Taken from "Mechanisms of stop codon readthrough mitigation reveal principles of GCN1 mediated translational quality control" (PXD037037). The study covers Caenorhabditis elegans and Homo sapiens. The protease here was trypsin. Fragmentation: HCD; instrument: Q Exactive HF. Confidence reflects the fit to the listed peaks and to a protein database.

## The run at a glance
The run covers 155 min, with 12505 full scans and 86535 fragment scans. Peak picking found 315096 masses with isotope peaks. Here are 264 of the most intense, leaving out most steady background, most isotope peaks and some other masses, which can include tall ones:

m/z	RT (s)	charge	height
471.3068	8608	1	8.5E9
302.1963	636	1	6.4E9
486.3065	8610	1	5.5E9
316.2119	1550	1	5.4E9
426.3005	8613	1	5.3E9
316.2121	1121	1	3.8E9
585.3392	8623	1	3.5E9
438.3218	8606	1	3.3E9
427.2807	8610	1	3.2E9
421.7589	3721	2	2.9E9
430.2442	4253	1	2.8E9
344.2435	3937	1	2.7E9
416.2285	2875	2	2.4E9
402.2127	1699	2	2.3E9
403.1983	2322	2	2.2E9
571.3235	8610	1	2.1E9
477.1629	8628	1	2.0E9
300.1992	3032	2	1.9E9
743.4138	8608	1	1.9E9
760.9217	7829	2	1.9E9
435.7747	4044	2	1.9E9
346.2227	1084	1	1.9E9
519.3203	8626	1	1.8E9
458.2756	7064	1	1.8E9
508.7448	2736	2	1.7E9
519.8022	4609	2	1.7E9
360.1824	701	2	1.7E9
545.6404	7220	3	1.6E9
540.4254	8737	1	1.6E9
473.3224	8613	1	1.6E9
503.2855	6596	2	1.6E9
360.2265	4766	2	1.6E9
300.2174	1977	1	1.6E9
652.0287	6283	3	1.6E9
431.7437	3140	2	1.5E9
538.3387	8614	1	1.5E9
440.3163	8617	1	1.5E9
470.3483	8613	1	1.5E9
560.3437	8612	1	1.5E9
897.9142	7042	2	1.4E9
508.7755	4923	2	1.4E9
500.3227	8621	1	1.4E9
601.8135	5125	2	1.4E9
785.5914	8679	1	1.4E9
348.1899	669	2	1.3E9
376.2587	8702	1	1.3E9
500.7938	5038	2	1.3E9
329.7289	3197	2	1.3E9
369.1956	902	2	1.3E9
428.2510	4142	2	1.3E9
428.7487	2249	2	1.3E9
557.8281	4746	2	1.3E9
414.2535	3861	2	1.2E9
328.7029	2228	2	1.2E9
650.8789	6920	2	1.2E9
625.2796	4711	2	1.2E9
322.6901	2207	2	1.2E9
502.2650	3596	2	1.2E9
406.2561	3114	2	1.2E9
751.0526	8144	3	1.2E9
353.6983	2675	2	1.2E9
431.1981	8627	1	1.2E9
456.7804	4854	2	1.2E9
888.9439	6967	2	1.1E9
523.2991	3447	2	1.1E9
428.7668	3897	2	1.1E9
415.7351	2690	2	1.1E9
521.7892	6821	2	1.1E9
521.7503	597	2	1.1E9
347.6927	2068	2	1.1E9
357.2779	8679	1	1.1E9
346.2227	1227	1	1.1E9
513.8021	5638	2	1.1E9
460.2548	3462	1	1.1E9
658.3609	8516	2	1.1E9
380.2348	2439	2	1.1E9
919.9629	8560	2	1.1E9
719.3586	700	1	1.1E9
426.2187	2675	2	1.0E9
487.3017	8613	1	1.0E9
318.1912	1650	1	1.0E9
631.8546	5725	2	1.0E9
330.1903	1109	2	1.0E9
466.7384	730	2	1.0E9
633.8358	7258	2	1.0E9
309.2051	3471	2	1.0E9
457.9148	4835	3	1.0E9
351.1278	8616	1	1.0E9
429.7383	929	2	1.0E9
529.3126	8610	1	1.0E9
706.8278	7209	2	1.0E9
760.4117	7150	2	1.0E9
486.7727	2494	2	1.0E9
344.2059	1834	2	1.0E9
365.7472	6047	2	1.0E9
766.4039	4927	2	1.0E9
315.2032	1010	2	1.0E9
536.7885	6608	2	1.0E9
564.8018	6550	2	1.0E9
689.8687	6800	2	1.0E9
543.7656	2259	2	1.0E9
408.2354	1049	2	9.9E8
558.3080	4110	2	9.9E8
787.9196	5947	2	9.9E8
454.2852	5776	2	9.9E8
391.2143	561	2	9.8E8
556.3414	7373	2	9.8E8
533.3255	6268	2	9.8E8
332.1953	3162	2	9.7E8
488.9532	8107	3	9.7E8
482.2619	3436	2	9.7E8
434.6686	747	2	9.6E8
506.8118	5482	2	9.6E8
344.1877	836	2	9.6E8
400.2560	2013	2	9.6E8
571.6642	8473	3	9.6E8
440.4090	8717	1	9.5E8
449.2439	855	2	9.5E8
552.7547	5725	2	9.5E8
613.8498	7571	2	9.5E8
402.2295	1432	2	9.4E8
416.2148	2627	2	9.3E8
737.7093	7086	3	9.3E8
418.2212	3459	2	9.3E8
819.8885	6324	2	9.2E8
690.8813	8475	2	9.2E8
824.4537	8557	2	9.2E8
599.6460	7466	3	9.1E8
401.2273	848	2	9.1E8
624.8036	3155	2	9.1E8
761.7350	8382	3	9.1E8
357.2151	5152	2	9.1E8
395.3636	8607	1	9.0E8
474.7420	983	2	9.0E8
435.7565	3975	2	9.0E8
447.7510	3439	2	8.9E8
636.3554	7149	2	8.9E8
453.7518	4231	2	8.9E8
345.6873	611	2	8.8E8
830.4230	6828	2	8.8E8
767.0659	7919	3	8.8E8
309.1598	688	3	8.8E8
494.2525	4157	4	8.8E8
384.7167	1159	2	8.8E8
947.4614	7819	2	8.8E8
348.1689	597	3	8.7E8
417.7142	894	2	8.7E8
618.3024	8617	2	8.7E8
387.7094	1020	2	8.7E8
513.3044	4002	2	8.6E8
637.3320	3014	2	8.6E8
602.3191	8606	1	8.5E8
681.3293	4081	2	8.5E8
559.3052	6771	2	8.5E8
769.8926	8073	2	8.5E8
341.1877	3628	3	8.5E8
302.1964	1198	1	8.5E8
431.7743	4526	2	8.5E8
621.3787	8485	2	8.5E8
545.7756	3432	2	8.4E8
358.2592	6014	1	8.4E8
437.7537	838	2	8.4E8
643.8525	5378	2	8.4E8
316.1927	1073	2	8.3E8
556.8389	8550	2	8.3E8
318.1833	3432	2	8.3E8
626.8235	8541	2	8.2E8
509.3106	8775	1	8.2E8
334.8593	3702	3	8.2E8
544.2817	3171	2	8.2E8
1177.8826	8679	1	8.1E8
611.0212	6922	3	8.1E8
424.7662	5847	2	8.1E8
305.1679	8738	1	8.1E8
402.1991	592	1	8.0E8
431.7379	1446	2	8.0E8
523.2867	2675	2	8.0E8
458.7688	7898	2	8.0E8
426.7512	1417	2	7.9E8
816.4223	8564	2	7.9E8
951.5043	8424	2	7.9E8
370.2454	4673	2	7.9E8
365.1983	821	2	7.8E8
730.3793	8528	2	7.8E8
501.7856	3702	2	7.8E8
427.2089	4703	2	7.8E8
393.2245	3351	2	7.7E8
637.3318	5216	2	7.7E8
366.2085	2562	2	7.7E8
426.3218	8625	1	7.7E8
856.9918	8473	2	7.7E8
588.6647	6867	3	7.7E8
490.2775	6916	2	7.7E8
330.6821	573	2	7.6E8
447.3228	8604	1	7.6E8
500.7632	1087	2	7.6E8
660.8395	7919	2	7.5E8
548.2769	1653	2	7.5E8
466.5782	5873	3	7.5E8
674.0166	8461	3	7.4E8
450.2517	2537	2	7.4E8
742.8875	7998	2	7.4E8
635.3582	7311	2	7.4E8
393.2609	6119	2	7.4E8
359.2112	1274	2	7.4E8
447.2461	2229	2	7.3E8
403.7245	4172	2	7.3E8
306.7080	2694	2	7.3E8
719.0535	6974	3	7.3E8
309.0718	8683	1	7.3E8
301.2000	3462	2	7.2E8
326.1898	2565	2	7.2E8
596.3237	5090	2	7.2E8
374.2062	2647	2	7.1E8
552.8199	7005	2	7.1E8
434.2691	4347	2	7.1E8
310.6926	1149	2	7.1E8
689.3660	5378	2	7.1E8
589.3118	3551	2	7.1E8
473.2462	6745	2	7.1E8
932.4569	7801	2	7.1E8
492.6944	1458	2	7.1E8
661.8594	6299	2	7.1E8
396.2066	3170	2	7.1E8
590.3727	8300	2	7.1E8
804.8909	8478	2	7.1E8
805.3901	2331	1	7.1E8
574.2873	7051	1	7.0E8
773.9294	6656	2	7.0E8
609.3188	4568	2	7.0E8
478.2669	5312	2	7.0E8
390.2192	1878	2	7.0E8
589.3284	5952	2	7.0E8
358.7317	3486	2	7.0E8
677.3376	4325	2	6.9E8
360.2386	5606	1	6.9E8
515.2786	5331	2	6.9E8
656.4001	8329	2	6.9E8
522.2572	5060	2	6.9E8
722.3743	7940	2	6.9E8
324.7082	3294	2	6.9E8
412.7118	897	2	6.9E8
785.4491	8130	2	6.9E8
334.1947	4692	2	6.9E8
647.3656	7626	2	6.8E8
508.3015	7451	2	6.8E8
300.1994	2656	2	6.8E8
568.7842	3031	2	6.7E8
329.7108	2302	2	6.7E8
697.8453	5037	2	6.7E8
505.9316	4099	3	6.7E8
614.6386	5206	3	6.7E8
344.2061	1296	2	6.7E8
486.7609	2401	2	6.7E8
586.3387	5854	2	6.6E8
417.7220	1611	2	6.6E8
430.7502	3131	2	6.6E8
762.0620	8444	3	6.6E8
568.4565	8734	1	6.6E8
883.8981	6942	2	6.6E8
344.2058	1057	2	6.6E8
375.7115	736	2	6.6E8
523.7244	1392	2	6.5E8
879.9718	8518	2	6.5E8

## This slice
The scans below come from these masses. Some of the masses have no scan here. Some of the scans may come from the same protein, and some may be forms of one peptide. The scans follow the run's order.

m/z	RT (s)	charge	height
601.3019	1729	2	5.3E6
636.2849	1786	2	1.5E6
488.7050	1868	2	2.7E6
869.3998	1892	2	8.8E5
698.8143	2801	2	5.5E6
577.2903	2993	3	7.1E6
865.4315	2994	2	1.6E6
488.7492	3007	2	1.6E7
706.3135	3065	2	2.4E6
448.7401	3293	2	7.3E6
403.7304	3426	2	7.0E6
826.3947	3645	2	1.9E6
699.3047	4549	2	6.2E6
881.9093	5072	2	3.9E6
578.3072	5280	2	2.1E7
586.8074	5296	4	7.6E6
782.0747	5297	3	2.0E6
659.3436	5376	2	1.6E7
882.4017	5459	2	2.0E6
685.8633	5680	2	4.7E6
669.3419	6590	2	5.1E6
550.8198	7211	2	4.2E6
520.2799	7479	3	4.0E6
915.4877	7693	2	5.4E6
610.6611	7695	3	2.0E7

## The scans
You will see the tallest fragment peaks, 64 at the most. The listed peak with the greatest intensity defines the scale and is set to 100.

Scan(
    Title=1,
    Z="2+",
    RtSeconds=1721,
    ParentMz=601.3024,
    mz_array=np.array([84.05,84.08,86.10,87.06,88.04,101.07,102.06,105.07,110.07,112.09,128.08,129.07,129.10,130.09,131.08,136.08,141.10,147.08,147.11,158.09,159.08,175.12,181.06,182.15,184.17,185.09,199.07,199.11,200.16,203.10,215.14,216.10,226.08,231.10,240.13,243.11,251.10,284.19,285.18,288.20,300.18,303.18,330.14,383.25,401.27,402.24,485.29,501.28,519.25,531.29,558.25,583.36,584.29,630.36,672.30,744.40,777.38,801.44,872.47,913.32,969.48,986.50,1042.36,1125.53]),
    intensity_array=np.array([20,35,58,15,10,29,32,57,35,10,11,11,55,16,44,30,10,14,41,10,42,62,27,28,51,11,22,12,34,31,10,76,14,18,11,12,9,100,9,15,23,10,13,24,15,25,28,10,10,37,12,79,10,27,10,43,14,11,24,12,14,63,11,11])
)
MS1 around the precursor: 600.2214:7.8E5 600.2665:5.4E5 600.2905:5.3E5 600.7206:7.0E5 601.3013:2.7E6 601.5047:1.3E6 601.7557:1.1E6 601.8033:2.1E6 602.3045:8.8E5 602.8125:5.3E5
Ion assignments:
175.12 → y1 +R
288.20 → y2 +L
402.24 → y3 +N
531.29 → y4 +E
630.36 → y5 +V
744.40 → y6 +N
872.47 → y7 +Q
986.50 → y8 +N
216.10 → b2 +SQ
330.14 → b3 +N
158.09 → y1-17
969.48 → y8-17
199.07 → b2-17
84.05 → imm E-18
86.10 → imm L/I
87.06 → imm N
101.07 → imm Q
102.06 → imm E
112.09 → imm R-17
Leading candidate: SQNQNVENLR
Confidence: secure
Close rivals: none
From: Putative endoplasmic reticulum metallopeptidase 1-B (C44B7.11, Q18600)

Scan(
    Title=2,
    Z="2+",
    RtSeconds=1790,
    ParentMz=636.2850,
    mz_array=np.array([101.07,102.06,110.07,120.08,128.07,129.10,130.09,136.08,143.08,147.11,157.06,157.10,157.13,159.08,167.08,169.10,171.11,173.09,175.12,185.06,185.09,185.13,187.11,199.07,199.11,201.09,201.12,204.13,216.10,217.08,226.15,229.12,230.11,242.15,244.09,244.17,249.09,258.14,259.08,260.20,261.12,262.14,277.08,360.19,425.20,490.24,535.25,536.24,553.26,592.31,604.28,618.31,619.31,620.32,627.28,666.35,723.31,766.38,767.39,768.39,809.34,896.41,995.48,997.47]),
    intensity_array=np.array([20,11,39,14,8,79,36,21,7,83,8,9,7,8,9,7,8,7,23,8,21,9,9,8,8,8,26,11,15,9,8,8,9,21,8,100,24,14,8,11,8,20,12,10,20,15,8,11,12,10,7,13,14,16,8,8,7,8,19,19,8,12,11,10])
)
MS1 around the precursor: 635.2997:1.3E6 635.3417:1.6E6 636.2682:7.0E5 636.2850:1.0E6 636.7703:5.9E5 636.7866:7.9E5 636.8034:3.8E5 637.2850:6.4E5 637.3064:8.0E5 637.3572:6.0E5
Ion assignments:
147.11 → y1 +K
262.14 → y2 +D
425.20 → y3 +Y
553.26 → y4 +Q
666.35 → y5 +I
995.48 → y8 +NTN
277.08 → b2 +M(+15.99)E
129.10 → y1-18
130.09 → y1-17
535.25 → y4-18
536.24 → y4-17
259.08 → b2-18
249.09 → a2
604.28 → p-64^2
101.07 → imm Q
102.06 → imm E
136.08 → imm Y
Leading candidate: M(+15.99)ENTNIQYDK
Confidence: secure
Close rivals: none
From: Nuclear migration and anchoring protein unc-84 (unc-84, Q20745)

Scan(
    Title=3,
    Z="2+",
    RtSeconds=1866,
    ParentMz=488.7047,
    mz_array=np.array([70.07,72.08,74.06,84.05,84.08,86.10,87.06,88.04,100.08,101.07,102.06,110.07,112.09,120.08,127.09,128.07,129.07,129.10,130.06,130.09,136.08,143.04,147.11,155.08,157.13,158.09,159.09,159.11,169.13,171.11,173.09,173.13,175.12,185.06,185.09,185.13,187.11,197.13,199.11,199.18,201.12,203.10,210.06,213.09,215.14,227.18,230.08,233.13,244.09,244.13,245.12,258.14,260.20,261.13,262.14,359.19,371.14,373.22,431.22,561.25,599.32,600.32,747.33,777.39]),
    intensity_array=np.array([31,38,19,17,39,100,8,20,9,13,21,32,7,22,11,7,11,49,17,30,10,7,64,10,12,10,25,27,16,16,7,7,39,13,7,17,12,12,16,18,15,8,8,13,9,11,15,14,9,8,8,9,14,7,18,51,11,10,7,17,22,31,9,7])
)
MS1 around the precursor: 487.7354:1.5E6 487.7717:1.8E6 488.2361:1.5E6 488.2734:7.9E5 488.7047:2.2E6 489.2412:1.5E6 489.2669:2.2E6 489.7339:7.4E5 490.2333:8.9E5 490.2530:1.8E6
Ion assignments:
147.11 → y1 +K
262.14 → y2 +D
359.19 → y3 +P
561.25 → y5 +SD
747.33 → y6 +W
230.08 → b2 +DN
129.10 → y1-18
130.09 → y1-17
244.13 → y2-18
88.04 → a1
70.07 → imm P
84.08 → imm K-17
87.06 → imm N
159.09 → imm W
Leading candidate: DNWSDPDK
Confidence: secure
Close rivals: none
From: L-xylulose reductase (dhs-21, Q21929)

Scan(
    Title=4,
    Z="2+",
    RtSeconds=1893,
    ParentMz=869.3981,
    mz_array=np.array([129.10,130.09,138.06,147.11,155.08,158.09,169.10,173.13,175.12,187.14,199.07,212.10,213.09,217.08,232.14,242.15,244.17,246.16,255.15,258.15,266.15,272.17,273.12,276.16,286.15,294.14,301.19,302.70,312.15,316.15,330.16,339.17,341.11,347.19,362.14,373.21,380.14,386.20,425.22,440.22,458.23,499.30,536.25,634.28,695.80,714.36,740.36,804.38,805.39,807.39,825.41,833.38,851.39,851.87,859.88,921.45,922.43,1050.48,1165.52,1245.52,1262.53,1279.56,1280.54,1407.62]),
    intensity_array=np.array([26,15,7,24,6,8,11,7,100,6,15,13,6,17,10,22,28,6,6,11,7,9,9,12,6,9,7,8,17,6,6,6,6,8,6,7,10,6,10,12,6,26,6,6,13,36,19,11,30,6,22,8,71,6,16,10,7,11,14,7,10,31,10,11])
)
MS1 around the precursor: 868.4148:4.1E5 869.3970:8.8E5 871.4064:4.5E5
Ion assignments:
147.11 → y1 +K
276.16 → y2 +E
536.25 → y4 +EM
921.45 → y7 +TQR
1050.48 → y8 +E
1165.52 → y9 +D
1279.56 → y10 +N
1407.62 → y11 +Q
804.38 → y13^2 +SL
217.08 → b2 +ES
330.16 → b3 +L
458.23 → b4 +Q
129.10 → y1-18
130.09 → y1-17
258.15 → y2-18
1262.53 → y10-17
695.80 → y11-17^2
199.07 → b2-18
312.15 → b3-18
440.22 → b4-18
859.88 → p-18^2
Leading candidate: ESLQNDETQREMEK at M+1
Confidence: secure
Close rivals: none
From: Putative endoplasmic reticulum metallopeptidase 1-B (C44B7.11, Q18600)

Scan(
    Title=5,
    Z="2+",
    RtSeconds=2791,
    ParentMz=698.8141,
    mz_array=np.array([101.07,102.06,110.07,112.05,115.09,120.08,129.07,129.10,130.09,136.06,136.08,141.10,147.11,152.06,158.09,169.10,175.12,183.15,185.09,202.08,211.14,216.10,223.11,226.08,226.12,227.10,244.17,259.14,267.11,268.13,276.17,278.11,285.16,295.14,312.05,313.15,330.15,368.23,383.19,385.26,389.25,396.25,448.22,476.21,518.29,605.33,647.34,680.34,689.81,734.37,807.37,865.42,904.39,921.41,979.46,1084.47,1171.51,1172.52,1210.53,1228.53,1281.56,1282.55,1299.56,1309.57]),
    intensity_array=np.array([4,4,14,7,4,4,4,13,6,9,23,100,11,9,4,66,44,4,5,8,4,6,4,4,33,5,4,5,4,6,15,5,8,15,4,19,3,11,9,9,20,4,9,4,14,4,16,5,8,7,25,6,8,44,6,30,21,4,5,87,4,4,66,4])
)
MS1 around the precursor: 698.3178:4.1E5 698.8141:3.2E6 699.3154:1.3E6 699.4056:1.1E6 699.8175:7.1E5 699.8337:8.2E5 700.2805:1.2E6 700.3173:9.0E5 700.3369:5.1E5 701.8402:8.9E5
Ion assignments:
175.12 → y1 +R
276.17 → y2 +T
389.25 → y3 +L
518.29 → y4 +E
647.34 → y5 +E
807.37 → y6 +C(+57.02)
921.41 → y7 +N
1084.47 → y8 +Y
1171.51 → y9 +S
1228.53 → y10 +G
1299.56 → y11 +A
169.10 → b2 +PA
226.12 → b3 +G
313.15 → b4 +S
476.21 → b5 +Y
158.09 → y1-17
259.14 → y2-17
1281.56 → y11-18
295.14 → b4-18
141.10 → a2
285.16 → a4
448.22 → a5
689.81 → p-18^2
101.07 → int. AG-28
129.07 → int. AG
216.10 → int. AGS
278.11 → int. YN
102.06 → imm E
136.08 → imm Y
Leading candidate: PAGSYNC(+57.02)EELTR
Confidence: secure
Close rivals: none
From: Putative endoplasmic reticulum metallopeptidase 1-B (C44B7.11, Q18600)

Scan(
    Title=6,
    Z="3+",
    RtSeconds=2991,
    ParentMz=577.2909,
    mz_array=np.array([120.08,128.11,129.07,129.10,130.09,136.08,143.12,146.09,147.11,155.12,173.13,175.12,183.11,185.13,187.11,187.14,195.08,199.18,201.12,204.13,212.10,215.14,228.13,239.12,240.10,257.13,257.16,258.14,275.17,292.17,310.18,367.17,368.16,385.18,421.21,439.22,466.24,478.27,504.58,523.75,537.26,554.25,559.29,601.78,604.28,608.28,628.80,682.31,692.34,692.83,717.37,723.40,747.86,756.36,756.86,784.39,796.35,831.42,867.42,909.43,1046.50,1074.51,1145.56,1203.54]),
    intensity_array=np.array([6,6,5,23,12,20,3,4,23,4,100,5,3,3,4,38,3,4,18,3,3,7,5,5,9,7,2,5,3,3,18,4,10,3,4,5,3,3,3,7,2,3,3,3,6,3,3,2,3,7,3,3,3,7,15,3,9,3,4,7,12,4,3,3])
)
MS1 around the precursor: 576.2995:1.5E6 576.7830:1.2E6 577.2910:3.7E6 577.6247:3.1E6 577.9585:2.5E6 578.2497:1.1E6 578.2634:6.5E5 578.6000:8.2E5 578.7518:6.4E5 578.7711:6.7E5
Ion assignments:
147.11 → y1 +K
310.18 → y2 +Y
439.22 → y3 +E
554.25 → y4 +D
682.31 → y5 +Q
796.35 → y6 +N
909.43 → y7 +L
1046.50 → y8 +H
523.75 → y8^2
1145.56 → y9 +V
201.12 → b2 +TV
129.10 → y1-18
130.09 → y1-17
292.17 → y2-18
421.21 → y3-18
628.80 → y10-17^2
692.34 → y11-18^2
692.83 → y11-17^2
756.36 → y12-18^2
756.86 → y12-17^2
183.11 → b2-18
173.13 → a2
228.13 → int. VQ
257.13 → int. QQ
385.18 → int. QQQ
136.08 → imm Y
Leading candidate: TVQQQVHLNQDEYK
Confidence: secure
Close rivals: none
From: Thymidylate synthase (Q9Y052)

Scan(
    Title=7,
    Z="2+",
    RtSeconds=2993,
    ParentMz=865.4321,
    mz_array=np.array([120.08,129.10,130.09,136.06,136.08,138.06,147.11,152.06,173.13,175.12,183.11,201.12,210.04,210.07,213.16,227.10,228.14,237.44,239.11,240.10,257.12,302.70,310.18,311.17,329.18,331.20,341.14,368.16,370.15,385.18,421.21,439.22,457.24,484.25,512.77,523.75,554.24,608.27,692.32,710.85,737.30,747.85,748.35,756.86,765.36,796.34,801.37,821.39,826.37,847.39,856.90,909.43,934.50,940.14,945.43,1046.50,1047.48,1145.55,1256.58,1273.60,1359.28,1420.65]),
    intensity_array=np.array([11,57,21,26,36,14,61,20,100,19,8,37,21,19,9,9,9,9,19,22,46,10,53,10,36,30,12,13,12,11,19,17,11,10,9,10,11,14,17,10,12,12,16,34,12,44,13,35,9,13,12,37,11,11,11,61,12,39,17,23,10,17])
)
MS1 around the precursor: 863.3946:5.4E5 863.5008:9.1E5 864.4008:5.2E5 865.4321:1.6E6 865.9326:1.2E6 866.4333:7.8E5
The same neutral mass as scan 6, in a different charge state and at about the same time. The peaks in common include that scan's y2, y3, y4, y6, y7, y8, y8^2 and y9.
Ion assignments:
147.11 → y1 +K
310.18 → y2 +Y
439.22 → y3 +E
554.24 → y4 +D
796.34 → y6 +NQ
909.43 → y7 +L
1046.50 → y8 +H
523.75 → y8^2
1145.55 → y9 +V
1273.60 → y10 +Q
765.36 → y12^2 +QQ
201.12 → b2 +TV
329.18 → b3 +Q
457.24 → b4 +Q
934.50 → b8
710.85 → b12^2
129.10 → y1-18
130.09 → y1-17
421.21 → y3-18
1256.58 → y10-17
692.32 → y11-18^2
756.86 → y12-17^2
183.11 → b2-18
311.17 → b3-18
173.13 → a2
856.90 → p-17^2
228.14 → int. VQ
257.12 → int. QQ
385.18 → int. QQQ
484.25 → int. VQQQ
136.08 → imm Y
Leading candidate: TVQQQVHLNQDEYK
Confidence: secure
Close rivals: none
From: Thymidylate synthase (Q9Y052)

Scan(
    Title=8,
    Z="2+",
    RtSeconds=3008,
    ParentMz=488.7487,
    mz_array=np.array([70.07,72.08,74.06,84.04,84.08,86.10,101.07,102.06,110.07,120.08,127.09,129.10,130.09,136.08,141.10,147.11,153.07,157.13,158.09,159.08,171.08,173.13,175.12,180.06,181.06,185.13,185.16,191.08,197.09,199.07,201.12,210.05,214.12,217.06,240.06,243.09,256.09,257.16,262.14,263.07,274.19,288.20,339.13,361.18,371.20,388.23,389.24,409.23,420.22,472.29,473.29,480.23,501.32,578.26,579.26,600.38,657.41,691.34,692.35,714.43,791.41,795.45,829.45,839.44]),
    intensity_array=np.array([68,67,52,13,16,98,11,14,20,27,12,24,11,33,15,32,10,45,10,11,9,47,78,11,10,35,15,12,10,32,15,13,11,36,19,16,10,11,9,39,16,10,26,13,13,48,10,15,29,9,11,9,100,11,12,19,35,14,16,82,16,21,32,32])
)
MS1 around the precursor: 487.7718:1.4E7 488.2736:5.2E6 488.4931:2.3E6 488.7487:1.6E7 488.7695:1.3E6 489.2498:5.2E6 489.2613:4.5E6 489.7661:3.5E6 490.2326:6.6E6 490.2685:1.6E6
Ion assignments: nothing assigned
Leading candidate: no confident match

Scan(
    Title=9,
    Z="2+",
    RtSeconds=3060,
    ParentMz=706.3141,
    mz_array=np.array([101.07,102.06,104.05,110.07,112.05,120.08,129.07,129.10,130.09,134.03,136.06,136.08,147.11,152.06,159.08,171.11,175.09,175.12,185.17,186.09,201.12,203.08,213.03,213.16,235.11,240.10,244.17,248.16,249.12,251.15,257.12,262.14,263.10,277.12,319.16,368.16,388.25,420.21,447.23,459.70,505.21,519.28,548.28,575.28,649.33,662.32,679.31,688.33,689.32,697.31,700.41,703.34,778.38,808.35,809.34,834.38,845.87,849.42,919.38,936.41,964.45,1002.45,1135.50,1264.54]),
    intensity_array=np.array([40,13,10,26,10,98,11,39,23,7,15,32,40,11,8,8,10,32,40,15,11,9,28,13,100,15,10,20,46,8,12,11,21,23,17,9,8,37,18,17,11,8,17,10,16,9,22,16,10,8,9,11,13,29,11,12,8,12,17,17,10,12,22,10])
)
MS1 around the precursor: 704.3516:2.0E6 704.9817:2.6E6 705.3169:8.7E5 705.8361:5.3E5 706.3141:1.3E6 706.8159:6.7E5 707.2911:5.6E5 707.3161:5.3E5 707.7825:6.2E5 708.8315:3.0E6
Ion assignments:
147.11 → y1 +K
388.25 → y4 +AGL
649.33 → y6 +C(+57.02)T
778.38 → y7 +E
849.42 → y8 +A
964.45 → y9 +D
1135.50 → y11 +GN
1264.54 → y12 +E
277.12 → b2 +FE
129.10 → y1-18
130.09 → y1-17
249.12 → a2
697.31 → p-18^2
102.06 → imm E
120.08 → imm F
Leading candidate: FEGNDAEC(+57.02)TAGLK
Confidence: secure
Close rivals: none
From: RNA polymerase II subunit A C-terminal domain phosphatase (fcp-1, Q95QG8)

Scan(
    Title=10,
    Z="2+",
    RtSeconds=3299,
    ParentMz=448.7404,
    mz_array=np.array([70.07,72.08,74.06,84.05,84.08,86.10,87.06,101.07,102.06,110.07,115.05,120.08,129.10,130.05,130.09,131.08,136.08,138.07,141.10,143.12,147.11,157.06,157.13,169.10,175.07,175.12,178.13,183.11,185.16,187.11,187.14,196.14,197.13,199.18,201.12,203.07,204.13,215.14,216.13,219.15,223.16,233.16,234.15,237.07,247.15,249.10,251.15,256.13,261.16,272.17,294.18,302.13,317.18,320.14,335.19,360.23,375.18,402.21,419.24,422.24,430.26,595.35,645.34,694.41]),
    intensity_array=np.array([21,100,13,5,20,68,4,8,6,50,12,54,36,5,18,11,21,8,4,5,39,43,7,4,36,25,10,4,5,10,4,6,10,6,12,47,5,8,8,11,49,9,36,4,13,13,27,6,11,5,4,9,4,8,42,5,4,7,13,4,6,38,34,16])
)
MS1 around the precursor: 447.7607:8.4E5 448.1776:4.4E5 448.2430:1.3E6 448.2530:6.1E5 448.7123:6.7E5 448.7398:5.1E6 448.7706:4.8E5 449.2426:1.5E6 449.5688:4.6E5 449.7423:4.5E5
Ion assignments:
147.11 → y1 +K
234.15 → y2 +S
335.19 → y3 +T
595.35 → y5 +FL
694.41 → y6 +V
203.07 → b2 +SD
302.13 → b3 +V
129.10 → y1-18
130.09 → y1-17
216.13 → y2-18
317.18 → y3-18
430.26 → y4-18
175.07 → a2
187.14 → int. LT-28
197.13 → int. LT-18
215.14 → int. LT
219.15 → int. VF-28
233.16 → int. FL-28
247.15 → int. VF
261.16 → int. FL
360.23 → int. VFL
72.08 → imm V
74.06 → imm T
84.08 → imm K-17
86.10 → imm L/I
120.08 → imm F
Leading candidate: SDVFLTSK
Confidence: secure
Close rivals: none
From: NADP-dependent oxidoreductase domain-containing protein (CELE_F53F1.2, P91997)

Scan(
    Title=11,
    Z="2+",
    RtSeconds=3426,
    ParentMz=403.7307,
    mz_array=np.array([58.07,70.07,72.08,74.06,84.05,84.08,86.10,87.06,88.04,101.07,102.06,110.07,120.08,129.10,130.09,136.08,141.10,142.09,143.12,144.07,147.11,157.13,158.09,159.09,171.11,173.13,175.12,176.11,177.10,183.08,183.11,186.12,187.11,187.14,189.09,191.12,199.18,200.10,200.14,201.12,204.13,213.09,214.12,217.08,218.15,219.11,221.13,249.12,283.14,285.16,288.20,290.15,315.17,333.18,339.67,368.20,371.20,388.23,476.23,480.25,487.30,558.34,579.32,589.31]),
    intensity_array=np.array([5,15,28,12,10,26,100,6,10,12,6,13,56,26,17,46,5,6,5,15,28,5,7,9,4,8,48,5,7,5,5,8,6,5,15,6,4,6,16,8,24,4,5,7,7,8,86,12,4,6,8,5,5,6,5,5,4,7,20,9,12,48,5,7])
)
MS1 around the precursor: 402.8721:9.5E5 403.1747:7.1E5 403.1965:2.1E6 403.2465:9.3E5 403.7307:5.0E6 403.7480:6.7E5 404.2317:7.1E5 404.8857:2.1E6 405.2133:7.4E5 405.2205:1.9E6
Ion assignments:
175.12 → y1 +R
388.23 → y3 +NV
487.30 → y4 +V
558.34 → y5 +A
249.12 → b2 +TF
158.09 → y1-17
371.20 → y3-17
74.06 → a1
221.13 → a2
285.16 → int. AVN
72.08 → imm V
87.06 → imm N
120.08 → imm F
Leading candidate: TFAVNVR
Confidence: probable
Close rivals: none
From: L-xylulose reductase (dhs-21, Q21929)

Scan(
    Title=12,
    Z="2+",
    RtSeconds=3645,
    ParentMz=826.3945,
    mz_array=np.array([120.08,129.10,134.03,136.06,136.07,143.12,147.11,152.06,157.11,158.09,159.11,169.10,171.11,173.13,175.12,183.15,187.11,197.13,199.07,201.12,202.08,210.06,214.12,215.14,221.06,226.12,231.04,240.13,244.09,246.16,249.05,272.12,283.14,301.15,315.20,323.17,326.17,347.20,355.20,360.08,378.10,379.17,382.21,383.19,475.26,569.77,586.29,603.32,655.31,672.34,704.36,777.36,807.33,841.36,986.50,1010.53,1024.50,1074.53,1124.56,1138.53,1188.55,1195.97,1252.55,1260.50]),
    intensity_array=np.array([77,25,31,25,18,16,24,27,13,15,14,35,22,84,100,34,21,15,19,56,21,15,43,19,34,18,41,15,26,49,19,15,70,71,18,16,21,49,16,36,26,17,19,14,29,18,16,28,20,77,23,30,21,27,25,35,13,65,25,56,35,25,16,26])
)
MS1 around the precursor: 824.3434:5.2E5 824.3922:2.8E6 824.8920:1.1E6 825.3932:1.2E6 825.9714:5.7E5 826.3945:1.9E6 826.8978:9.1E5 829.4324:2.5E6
Ion assignments:
175.12 → y1 +R
379.17 → y3 +M(+15.99)G
841.36 → y7
1138.53 → y10 +PTV
569.77 → y10^2
214.12 → b2 +VN
301.15 → b3 +S
157.11 → y1-18
158.09 → y1-17
777.36 → y7-64
1074.53 → y10-64
283.14 → b3-18
382.21 → b4-18
383.19 → b4-17
Leading candidate: VNSVNPTVVM(+15.99)TDM(+15.99)GR
Confidence: secure
Close rivals: none
From: L-xylulose reductase (dhs-21, Q21929)

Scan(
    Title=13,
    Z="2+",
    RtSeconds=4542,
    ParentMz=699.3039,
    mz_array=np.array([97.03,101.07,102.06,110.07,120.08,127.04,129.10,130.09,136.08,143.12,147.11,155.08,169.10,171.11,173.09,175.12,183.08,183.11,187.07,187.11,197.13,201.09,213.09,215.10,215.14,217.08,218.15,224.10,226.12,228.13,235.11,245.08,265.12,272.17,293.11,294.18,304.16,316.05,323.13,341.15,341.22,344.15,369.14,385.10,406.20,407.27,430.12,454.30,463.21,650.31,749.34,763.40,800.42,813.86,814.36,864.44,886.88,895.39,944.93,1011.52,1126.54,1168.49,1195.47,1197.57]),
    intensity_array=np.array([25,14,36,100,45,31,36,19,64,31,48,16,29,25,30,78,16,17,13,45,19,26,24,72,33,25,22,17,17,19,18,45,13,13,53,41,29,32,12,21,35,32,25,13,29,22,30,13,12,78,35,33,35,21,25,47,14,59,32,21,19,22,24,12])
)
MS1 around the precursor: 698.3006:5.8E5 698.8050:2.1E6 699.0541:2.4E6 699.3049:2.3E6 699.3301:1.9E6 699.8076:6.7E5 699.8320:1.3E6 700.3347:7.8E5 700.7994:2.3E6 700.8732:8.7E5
Ion assignments: nothing assigned
Leading candidate: none found

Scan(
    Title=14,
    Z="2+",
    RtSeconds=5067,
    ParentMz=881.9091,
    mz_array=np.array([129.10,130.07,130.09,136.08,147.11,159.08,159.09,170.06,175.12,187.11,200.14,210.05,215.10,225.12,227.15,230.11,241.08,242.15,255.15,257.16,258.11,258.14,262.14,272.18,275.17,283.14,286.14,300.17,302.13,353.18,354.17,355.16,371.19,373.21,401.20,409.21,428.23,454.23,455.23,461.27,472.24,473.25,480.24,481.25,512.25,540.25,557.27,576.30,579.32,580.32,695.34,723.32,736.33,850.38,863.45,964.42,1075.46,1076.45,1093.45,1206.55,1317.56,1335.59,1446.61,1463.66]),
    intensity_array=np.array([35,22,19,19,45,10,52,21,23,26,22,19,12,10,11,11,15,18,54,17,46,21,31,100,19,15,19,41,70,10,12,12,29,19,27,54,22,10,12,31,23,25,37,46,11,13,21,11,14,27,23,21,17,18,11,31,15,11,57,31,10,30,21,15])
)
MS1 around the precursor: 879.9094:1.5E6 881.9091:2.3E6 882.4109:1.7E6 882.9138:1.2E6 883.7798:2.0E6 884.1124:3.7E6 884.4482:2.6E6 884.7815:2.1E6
Ion assignments:
147.11 → y1 +K
275.17 → y2 +Q
461.27 → y4 +SV
576.30 → y5 +D
736.33 → y6 +C(+57.02)
850.38 → y7 +N
964.42 → y8 +N
1093.45 → y9 +E
1206.55 → y10 +I
1335.59 → y11 +E
1463.66 → y12 +Q
300.17 → b2 +WL
428.23 → b3 +Q
557.27 → b4 +E
129.10 → y1-18
130.09 → y1-17
257.16 → y2-18
258.14 → y2-17
1075.46 → y9-18
1076.45 → y9-17
1317.56 → y11-18
1446.61 → y12-17
723.32 → y12-18^2
540.25 → b4-17
272.18 → a2
187.11 → int. SV
230.11 → int. QE-28
242.15 → int. LQ
258.11 → int. QE
302.13 → int. DSV
353.18 → int. LQE-18
371.19 → int. LQE
159.09 → imm W
Leading candidate: WLQEIENNC(+57.02)DSVQK
Confidence: secure
Close rivals: none
From: Ras-related protein Rab-35 (rab-35, Q9U2C3)

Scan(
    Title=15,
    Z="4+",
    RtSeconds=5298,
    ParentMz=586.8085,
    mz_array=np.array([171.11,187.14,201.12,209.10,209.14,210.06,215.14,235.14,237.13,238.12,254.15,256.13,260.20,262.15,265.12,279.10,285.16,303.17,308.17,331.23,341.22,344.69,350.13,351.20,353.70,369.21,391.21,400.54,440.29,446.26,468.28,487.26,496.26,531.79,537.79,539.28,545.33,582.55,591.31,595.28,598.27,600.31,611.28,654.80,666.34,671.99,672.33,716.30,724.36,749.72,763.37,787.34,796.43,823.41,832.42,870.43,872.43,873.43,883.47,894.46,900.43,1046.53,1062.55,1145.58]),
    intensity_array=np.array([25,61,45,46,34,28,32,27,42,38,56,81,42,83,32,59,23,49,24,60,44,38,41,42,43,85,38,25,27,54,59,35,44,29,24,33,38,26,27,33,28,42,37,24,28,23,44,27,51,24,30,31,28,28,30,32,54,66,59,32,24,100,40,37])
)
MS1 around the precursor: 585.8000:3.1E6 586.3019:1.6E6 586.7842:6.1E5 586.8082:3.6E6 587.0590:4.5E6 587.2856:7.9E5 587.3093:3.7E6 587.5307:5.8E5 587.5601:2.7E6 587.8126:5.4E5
Ion assignments:
260.20 → y2 +LK
331.23 → y3 +A
446.26 → y4 +D
545.33 → y5 +V
796.43 → y7 +NH
883.47 → y8 +S
1046.53 → y9 +Y
1145.58 → y10 +V
763.37 → y14^2
870.43 → y16^2 +TL
749.72 → y21^3
256.13 → b3 +PGT
369.21 → b4 +L
468.28 → b5 +V
303.17 → b6^2 +H
353.70 → b7^2 +T
496.26 → b10^2 +LGD
1062.55 → b11 +A
531.79 → b11^2
600.31 → b12^2 +H
400.54 → b12^3
671.99 → b19^3
238.12 → b3-18
351.20 → b4-18
344.69 → b7-18^2
487.26 → b10-18^2
591.31 → b12-18^2
823.41 → b16-17^2
341.22 → a4
440.29 → a5
582.55 → p-17^4
171.11 → int. LG
187.14 → int. TL-28
209.10 → int. AH
209.14 → int. VH-28
215.14 → int. TL
237.13 → int. VH
308.17 → int. AHV
672.33 → b19^3 13C
Leading candidate: PGTLVHTLGDAHVYSNHVDALK
Confidence: secure
Close rivals: none
From: Thymidylate synthase (Q9Y052)

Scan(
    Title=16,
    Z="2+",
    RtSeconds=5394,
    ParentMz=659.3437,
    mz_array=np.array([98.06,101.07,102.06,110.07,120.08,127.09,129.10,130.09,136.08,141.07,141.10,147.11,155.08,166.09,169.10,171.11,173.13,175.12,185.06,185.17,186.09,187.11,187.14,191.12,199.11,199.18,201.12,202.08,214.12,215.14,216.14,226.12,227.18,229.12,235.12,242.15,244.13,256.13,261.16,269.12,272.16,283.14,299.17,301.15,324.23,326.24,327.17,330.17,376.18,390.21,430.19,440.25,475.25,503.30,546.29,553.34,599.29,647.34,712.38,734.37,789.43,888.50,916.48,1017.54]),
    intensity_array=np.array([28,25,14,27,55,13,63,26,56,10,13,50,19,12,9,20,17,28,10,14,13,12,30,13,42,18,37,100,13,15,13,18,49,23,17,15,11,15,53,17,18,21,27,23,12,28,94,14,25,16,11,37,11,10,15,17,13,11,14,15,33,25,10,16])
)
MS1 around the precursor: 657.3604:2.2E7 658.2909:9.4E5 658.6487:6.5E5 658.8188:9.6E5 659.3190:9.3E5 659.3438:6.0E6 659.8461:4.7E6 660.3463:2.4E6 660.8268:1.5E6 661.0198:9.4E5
Ion assignments:
175.12 → y1 +R
599.29 → y5
712.38 → y6 +L
215.14 → b2 +TL
330.17 → b3 +D
187.14 → a2
110.07 → imm H
136.08 → imm Y
Leading candidate: TLDYILHATDR
Confidence: probable
Close rivals: none
From: Uncharacterized protein ZK1098.2 (ZK1098.2, P34601)

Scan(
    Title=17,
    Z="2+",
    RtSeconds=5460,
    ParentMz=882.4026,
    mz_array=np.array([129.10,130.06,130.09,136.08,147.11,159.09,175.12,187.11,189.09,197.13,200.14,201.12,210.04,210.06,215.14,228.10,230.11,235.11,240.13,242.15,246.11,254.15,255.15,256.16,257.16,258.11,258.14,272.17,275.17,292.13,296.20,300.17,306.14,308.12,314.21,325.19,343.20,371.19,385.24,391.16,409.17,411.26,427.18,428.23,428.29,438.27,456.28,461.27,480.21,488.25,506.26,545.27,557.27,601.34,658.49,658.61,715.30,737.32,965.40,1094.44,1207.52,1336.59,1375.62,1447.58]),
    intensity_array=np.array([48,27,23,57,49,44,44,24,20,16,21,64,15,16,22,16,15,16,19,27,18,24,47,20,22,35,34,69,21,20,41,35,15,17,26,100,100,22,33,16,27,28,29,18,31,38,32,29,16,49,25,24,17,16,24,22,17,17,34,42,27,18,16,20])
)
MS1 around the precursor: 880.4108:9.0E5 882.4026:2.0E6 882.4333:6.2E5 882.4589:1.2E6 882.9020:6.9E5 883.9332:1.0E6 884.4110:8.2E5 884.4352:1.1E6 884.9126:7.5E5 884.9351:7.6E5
Ion assignments:
147.11 → y1 +K
275.17 → y2 +Q
461.27 → y4 +SV
965.40 → y8
1094.44 → y9 +E
1207.52 → y10 +I
300.17 → b2 +WL
428.23 → b3 +Q
557.27 → b4 +E
129.10 → y1-18
130.09 → y1-17
257.16 → y2-18
258.14 → y2-17
1447.58 → y12-17
272.17 → a2
371.19 → int. LQE
159.09 → imm W
Leading candidate: WLQEIEN(+0.98)NC(+57.02)DSVQK
Confidence: uncertain
Close rivals: WLQEIENN(+0.98)C(+57.02)DSVQK (outside chance)
The peaks do not settle the modification site.
From: Ras-related protein Rab-35 (rab-35, Q9U2C3)

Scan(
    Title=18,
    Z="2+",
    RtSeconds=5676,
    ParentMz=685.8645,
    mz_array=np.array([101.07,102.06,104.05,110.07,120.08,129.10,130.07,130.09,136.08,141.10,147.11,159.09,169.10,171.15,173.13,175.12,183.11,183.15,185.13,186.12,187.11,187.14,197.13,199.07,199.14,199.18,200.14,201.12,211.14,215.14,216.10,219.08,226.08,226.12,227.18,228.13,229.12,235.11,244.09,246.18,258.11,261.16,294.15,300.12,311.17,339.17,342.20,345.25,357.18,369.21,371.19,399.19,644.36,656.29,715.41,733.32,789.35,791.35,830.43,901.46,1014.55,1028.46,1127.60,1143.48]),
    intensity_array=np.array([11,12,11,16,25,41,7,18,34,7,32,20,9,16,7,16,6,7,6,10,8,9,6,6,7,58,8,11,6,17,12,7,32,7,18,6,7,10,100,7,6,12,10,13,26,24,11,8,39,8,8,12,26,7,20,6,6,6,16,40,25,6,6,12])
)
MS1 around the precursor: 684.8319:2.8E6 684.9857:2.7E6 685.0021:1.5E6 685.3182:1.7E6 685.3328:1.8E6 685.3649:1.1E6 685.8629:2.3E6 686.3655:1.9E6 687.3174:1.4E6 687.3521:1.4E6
Ion assignments:
147.11 → y1 +K
246.18 → y2 +V
345.25 → y3 +V
644.36 → y6 +PSD
830.43 → y8 +DA
901.46 → y9 +A
1014.55 → y10 +I
244.09 → b2 +EN
357.18 → b3 +I
129.10 → y1-18
130.09 → y1-17
226.08 → b2-18
339.17 → b3-18
102.06 → a1
216.10 → a2
141.10 → int. AP-28
169.10 → int. AP
171.15 → int. VV-28
185.13 → int. IA
199.14 → int. VV
199.18 → int. II-28
200.14 → int. NI-28
227.18 → int. II
228.13 → int. NI
258.11 → int. ADA
300.12 → int. PSD
371.19 → int. IADA
399.19 → int. PSDV
Leading candidate: ENIIADAPSDVVK
Confidence: secure
Close rivals: none
From: Thymidylate synthase (Q9Y052)

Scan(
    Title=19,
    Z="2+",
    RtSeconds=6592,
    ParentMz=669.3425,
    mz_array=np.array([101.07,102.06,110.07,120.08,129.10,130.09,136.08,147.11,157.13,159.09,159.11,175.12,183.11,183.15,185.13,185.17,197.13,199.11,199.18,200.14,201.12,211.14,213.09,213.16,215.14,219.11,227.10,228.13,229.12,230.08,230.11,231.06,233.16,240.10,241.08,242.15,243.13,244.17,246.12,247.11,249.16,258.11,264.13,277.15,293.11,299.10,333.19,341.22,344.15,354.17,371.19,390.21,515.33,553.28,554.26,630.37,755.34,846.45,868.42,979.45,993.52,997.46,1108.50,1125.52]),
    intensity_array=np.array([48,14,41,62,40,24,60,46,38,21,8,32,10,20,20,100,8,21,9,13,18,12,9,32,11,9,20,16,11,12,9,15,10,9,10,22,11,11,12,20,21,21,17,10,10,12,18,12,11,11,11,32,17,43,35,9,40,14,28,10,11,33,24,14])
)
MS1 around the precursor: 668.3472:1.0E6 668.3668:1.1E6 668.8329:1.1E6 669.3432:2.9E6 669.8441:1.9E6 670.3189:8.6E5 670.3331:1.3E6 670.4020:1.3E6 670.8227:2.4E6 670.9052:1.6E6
Ion assignments:
147.11 → y1 +K
333.19 → y2 +W
390.21 → y3 +G
553.28 → y4 +Y
755.34 → y6 +SD
868.42 → y7 +L
997.46 → y8 +E
1125.52 → y9 +Q
213.16 → b2 +VL
341.22 → b3 +Q
129.10 → y1-18
130.09 → y1-17
979.45 → y8-18
1108.50 → y9-17
554.26 → y9-18^2
185.17 → a2
183.11 → int. LS-18
201.12 → int. LS
215.14 → int. EL-28
230.11 → int. QE-28
240.10 → int. QE-18
242.15 → int. LQ
243.13 → int. EL
258.11 → int. QE
371.19 → int. LQE
101.07 → imm Q
102.06 → imm E
136.08 → imm Y
159.09 → imm W
Leading candidate: VLQELSDYGWK
Confidence: secure
Close rivals: none
From: Putative endoplasmic reticulum metallopeptidase 1-B (C44B7.11, Q18600)

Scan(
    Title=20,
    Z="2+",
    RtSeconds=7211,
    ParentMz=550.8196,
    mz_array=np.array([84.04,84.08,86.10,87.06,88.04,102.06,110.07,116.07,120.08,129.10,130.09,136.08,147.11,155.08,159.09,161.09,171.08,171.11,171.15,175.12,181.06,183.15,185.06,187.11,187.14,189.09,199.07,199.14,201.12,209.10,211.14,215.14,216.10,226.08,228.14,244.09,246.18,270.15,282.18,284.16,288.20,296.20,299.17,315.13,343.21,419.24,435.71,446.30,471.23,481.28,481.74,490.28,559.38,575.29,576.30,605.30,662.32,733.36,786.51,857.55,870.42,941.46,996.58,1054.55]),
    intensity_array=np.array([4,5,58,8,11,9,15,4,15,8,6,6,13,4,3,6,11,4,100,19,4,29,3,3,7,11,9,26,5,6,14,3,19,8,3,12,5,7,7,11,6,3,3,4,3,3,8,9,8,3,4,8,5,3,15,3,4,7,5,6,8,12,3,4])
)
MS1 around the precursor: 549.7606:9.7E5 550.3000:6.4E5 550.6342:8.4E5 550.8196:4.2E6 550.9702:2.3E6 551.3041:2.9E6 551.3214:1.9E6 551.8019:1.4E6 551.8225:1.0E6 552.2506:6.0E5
Ion assignments:
147.11 → y1 +K
246.18 → y2 +V
446.30 → y4 +SL
559.38 → y5 +L
786.51 → y7 +NL
857.55 → y8 +A
244.09 → b2 +NE
315.13 → b3 +A
129.10 → y1-18
130.09 → y1-17
226.08 → b2-18
87.06 → a1
216.10 → a2
299.17 → int. ANL
84.04 → imm E-18
84.08 → imm K-17
86.10 → imm L/I
102.06 → imm E
Leading candidate: NEANLLSLVK
Confidence: secure
Close rivals: none
From: L-xylulose reductase (dhs-21, Q21929)

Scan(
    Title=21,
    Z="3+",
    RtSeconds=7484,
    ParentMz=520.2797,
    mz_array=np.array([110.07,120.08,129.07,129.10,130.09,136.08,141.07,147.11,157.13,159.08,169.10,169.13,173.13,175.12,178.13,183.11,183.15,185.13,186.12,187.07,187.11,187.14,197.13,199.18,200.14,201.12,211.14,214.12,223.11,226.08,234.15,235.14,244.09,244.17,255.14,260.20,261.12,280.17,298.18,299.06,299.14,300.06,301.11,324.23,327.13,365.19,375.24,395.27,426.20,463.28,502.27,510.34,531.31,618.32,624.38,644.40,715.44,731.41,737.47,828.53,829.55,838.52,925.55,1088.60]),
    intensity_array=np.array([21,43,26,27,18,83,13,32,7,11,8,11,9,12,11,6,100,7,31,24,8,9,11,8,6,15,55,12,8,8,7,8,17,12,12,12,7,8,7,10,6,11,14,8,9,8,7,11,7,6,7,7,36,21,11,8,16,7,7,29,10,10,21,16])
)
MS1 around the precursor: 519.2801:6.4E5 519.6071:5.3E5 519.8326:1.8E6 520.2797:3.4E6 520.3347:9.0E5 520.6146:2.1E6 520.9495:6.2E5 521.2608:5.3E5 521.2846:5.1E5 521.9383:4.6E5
Ion assignments:
147.11 → y1 +K
260.20 → y2 +L
187.14 → y3^2 +L
510.34 → y4 +H
624.38 → y5 +N
737.47 → y6 +L
838.52 → y7 +T
925.55 → y8 +S
463.28 → y8^2
1088.60 → y9 +Y
129.07 → b2 +AG
129.10 → y1-18
130.09 → y1-17
301.11 → int. GEN
365.19 → int. LNH
110.07 → imm H
136.08 → imm Y
Leading candidate: AGENVYSTLNHLLK
Confidence: secure
Close rivals: none
From: Putative endoplasmic reticulum metallopeptidase 1-B (C44B7.11, Q18600)

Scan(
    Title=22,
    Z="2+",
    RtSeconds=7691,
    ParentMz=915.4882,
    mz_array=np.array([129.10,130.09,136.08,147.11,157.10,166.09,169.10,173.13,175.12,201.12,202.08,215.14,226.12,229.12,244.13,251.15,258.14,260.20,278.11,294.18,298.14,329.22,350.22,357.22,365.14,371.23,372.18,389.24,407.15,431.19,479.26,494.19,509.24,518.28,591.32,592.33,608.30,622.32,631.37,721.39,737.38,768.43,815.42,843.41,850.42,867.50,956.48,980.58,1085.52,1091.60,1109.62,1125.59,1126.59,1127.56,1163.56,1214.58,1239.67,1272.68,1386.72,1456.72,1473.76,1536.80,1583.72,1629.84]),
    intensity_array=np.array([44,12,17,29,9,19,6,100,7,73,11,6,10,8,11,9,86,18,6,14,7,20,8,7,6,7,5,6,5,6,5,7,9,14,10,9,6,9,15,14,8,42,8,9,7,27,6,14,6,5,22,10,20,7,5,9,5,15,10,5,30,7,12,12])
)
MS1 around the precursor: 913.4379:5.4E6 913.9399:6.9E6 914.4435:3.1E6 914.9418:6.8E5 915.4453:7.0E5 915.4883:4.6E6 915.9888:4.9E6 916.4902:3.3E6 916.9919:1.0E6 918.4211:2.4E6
Ion assignments:
147.11 → y1 +K
260.20 → y2 +L
389.24 → y3 +E
518.28 → y4 +E
631.37 → y5 +L
768.43 → y6 +H
867.50 → y7 +V
980.58 → y8 +I
1109.62 → y9 +E
1272.68 → y10 +Y
1386.72 → y11 +N
1473.76 → y12 +S
737.38 → y12^2
1629.84 → y14 +GV
815.42 → y14^2
201.12 → b2 +SI
258.14 → b3 +G
357.22 → b4 +V
129.10 → y1-18
130.09 → y1-17
371.23 → y3-18
1091.60 → y9-18
1456.72 → y12-17
173.13 → a2
329.22 → a4
157.10 → int. GV
202.08 → int. SN
226.12 → int. GVS-18
244.13 → int. GVS
251.15 → int. HL
278.11 → int. NY
350.22 → int. IVH
365.14 → int. SNY
372.18 → int. LEE
479.26 → int. EIVH
494.19 → int. SNYE
509.24 → int. HLEE
136.08 → imm Y
Leading candidate: SIGVSNYEIVHLEELK
Confidence: secure
Close rivals: none
From: NADP-dependent oxidoreductase domain-containing protein (CELE_F53F1.2, P91997)

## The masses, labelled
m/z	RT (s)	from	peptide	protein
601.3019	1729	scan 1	SQNQNVENLR	C44B7.11
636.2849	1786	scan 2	M(+15.99)ENTNIQYDK	unc-84
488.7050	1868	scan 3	DNWSDPDK	dhs-21
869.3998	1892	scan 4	ESLQNDETQREMEK at M+1	C44B7.11
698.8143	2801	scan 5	PAGSYNC(+57.02)EELTR	C44B7.11
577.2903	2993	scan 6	TVQQQVHLNQDEYK	Thymidylate synthase (Q9Y052)
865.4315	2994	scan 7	TVQQQVHLNQDEYK	Thymidylate synthase (Q9Y052)
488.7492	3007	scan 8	unknown	-
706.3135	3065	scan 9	FEGNDAEC(+57.02)TAGLK	fcp-1
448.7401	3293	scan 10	SDVFLTSK	NADP-dependent oxidoreductase domain-containing protein (P91997)
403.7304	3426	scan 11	TFAVNVR	dhs-21
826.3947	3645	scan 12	VNSVNPTVVM(+15.99)TDM(+15.99)GR	dhs-21
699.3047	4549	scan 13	unknown	-
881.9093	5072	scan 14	WLQEIENNC(+57.02)DSVQK	rab-35
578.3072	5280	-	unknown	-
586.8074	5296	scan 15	PGTLVHTLGDAHVYSNHVDALK	Thymidylate synthase (Q9Y052)
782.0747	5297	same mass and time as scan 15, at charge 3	PGTLVHTLGDAHVYSNHVDALK	Thymidylate synthase (Q9Y052)
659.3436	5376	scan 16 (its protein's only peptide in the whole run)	TLDYILHATDR	ZK1098.2 (rests on one peptide)
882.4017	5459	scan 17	WLQEIEN(+0.98)NC(+57.02)DSVQK (site uncertain)	rab-35
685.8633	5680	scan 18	ENIIADAPSDVVK	Thymidylate synthase (Q9Y052)
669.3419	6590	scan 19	VLQELSDYGWK	C44B7.11
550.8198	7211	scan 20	NEANLLSLVK	dhs-21
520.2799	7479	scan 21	AGENVYSTLNHLLK	C44B7.11
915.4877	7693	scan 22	SIGVSNYEIVHLEELK	NADP-dependent oxidoreductase domain-containing protein (P91997)
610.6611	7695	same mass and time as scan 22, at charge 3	SIGVSNYEIVHLEELK	NADP-dependent oxidoreductase domain-containing protein (P91997)

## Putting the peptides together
- Scans 1, 4, 5, 19 and 21: 5 peptides of Putative endoplasmic reticulum metallopeptidase 1-B (C44B7.11, Q18600). These scans cover residues 20-33, 85-107, 119-128 and 346-359 of its 895 residues.
- Scans 3, 11, 12 and 20: 4 peptides of L-xylulose reductase (dhs-21, Q21929). These scans cover residues 42-51, 110-116 and 181-203 of its 251 residues.
- Scans 6, 7, 15 and 18: 3 peptides of Thymidylate synthase (Q9Y052). These scans cover residues 7-33 and 247-268 of its 315 residues.
- Scans 10 and 22: 2 peptides of NADP-dependent oxidoreductase domain-containing protein (CELE_F53F1.2, P91997). These scans cover residues 79-86 and 156-171 of its 297 residues.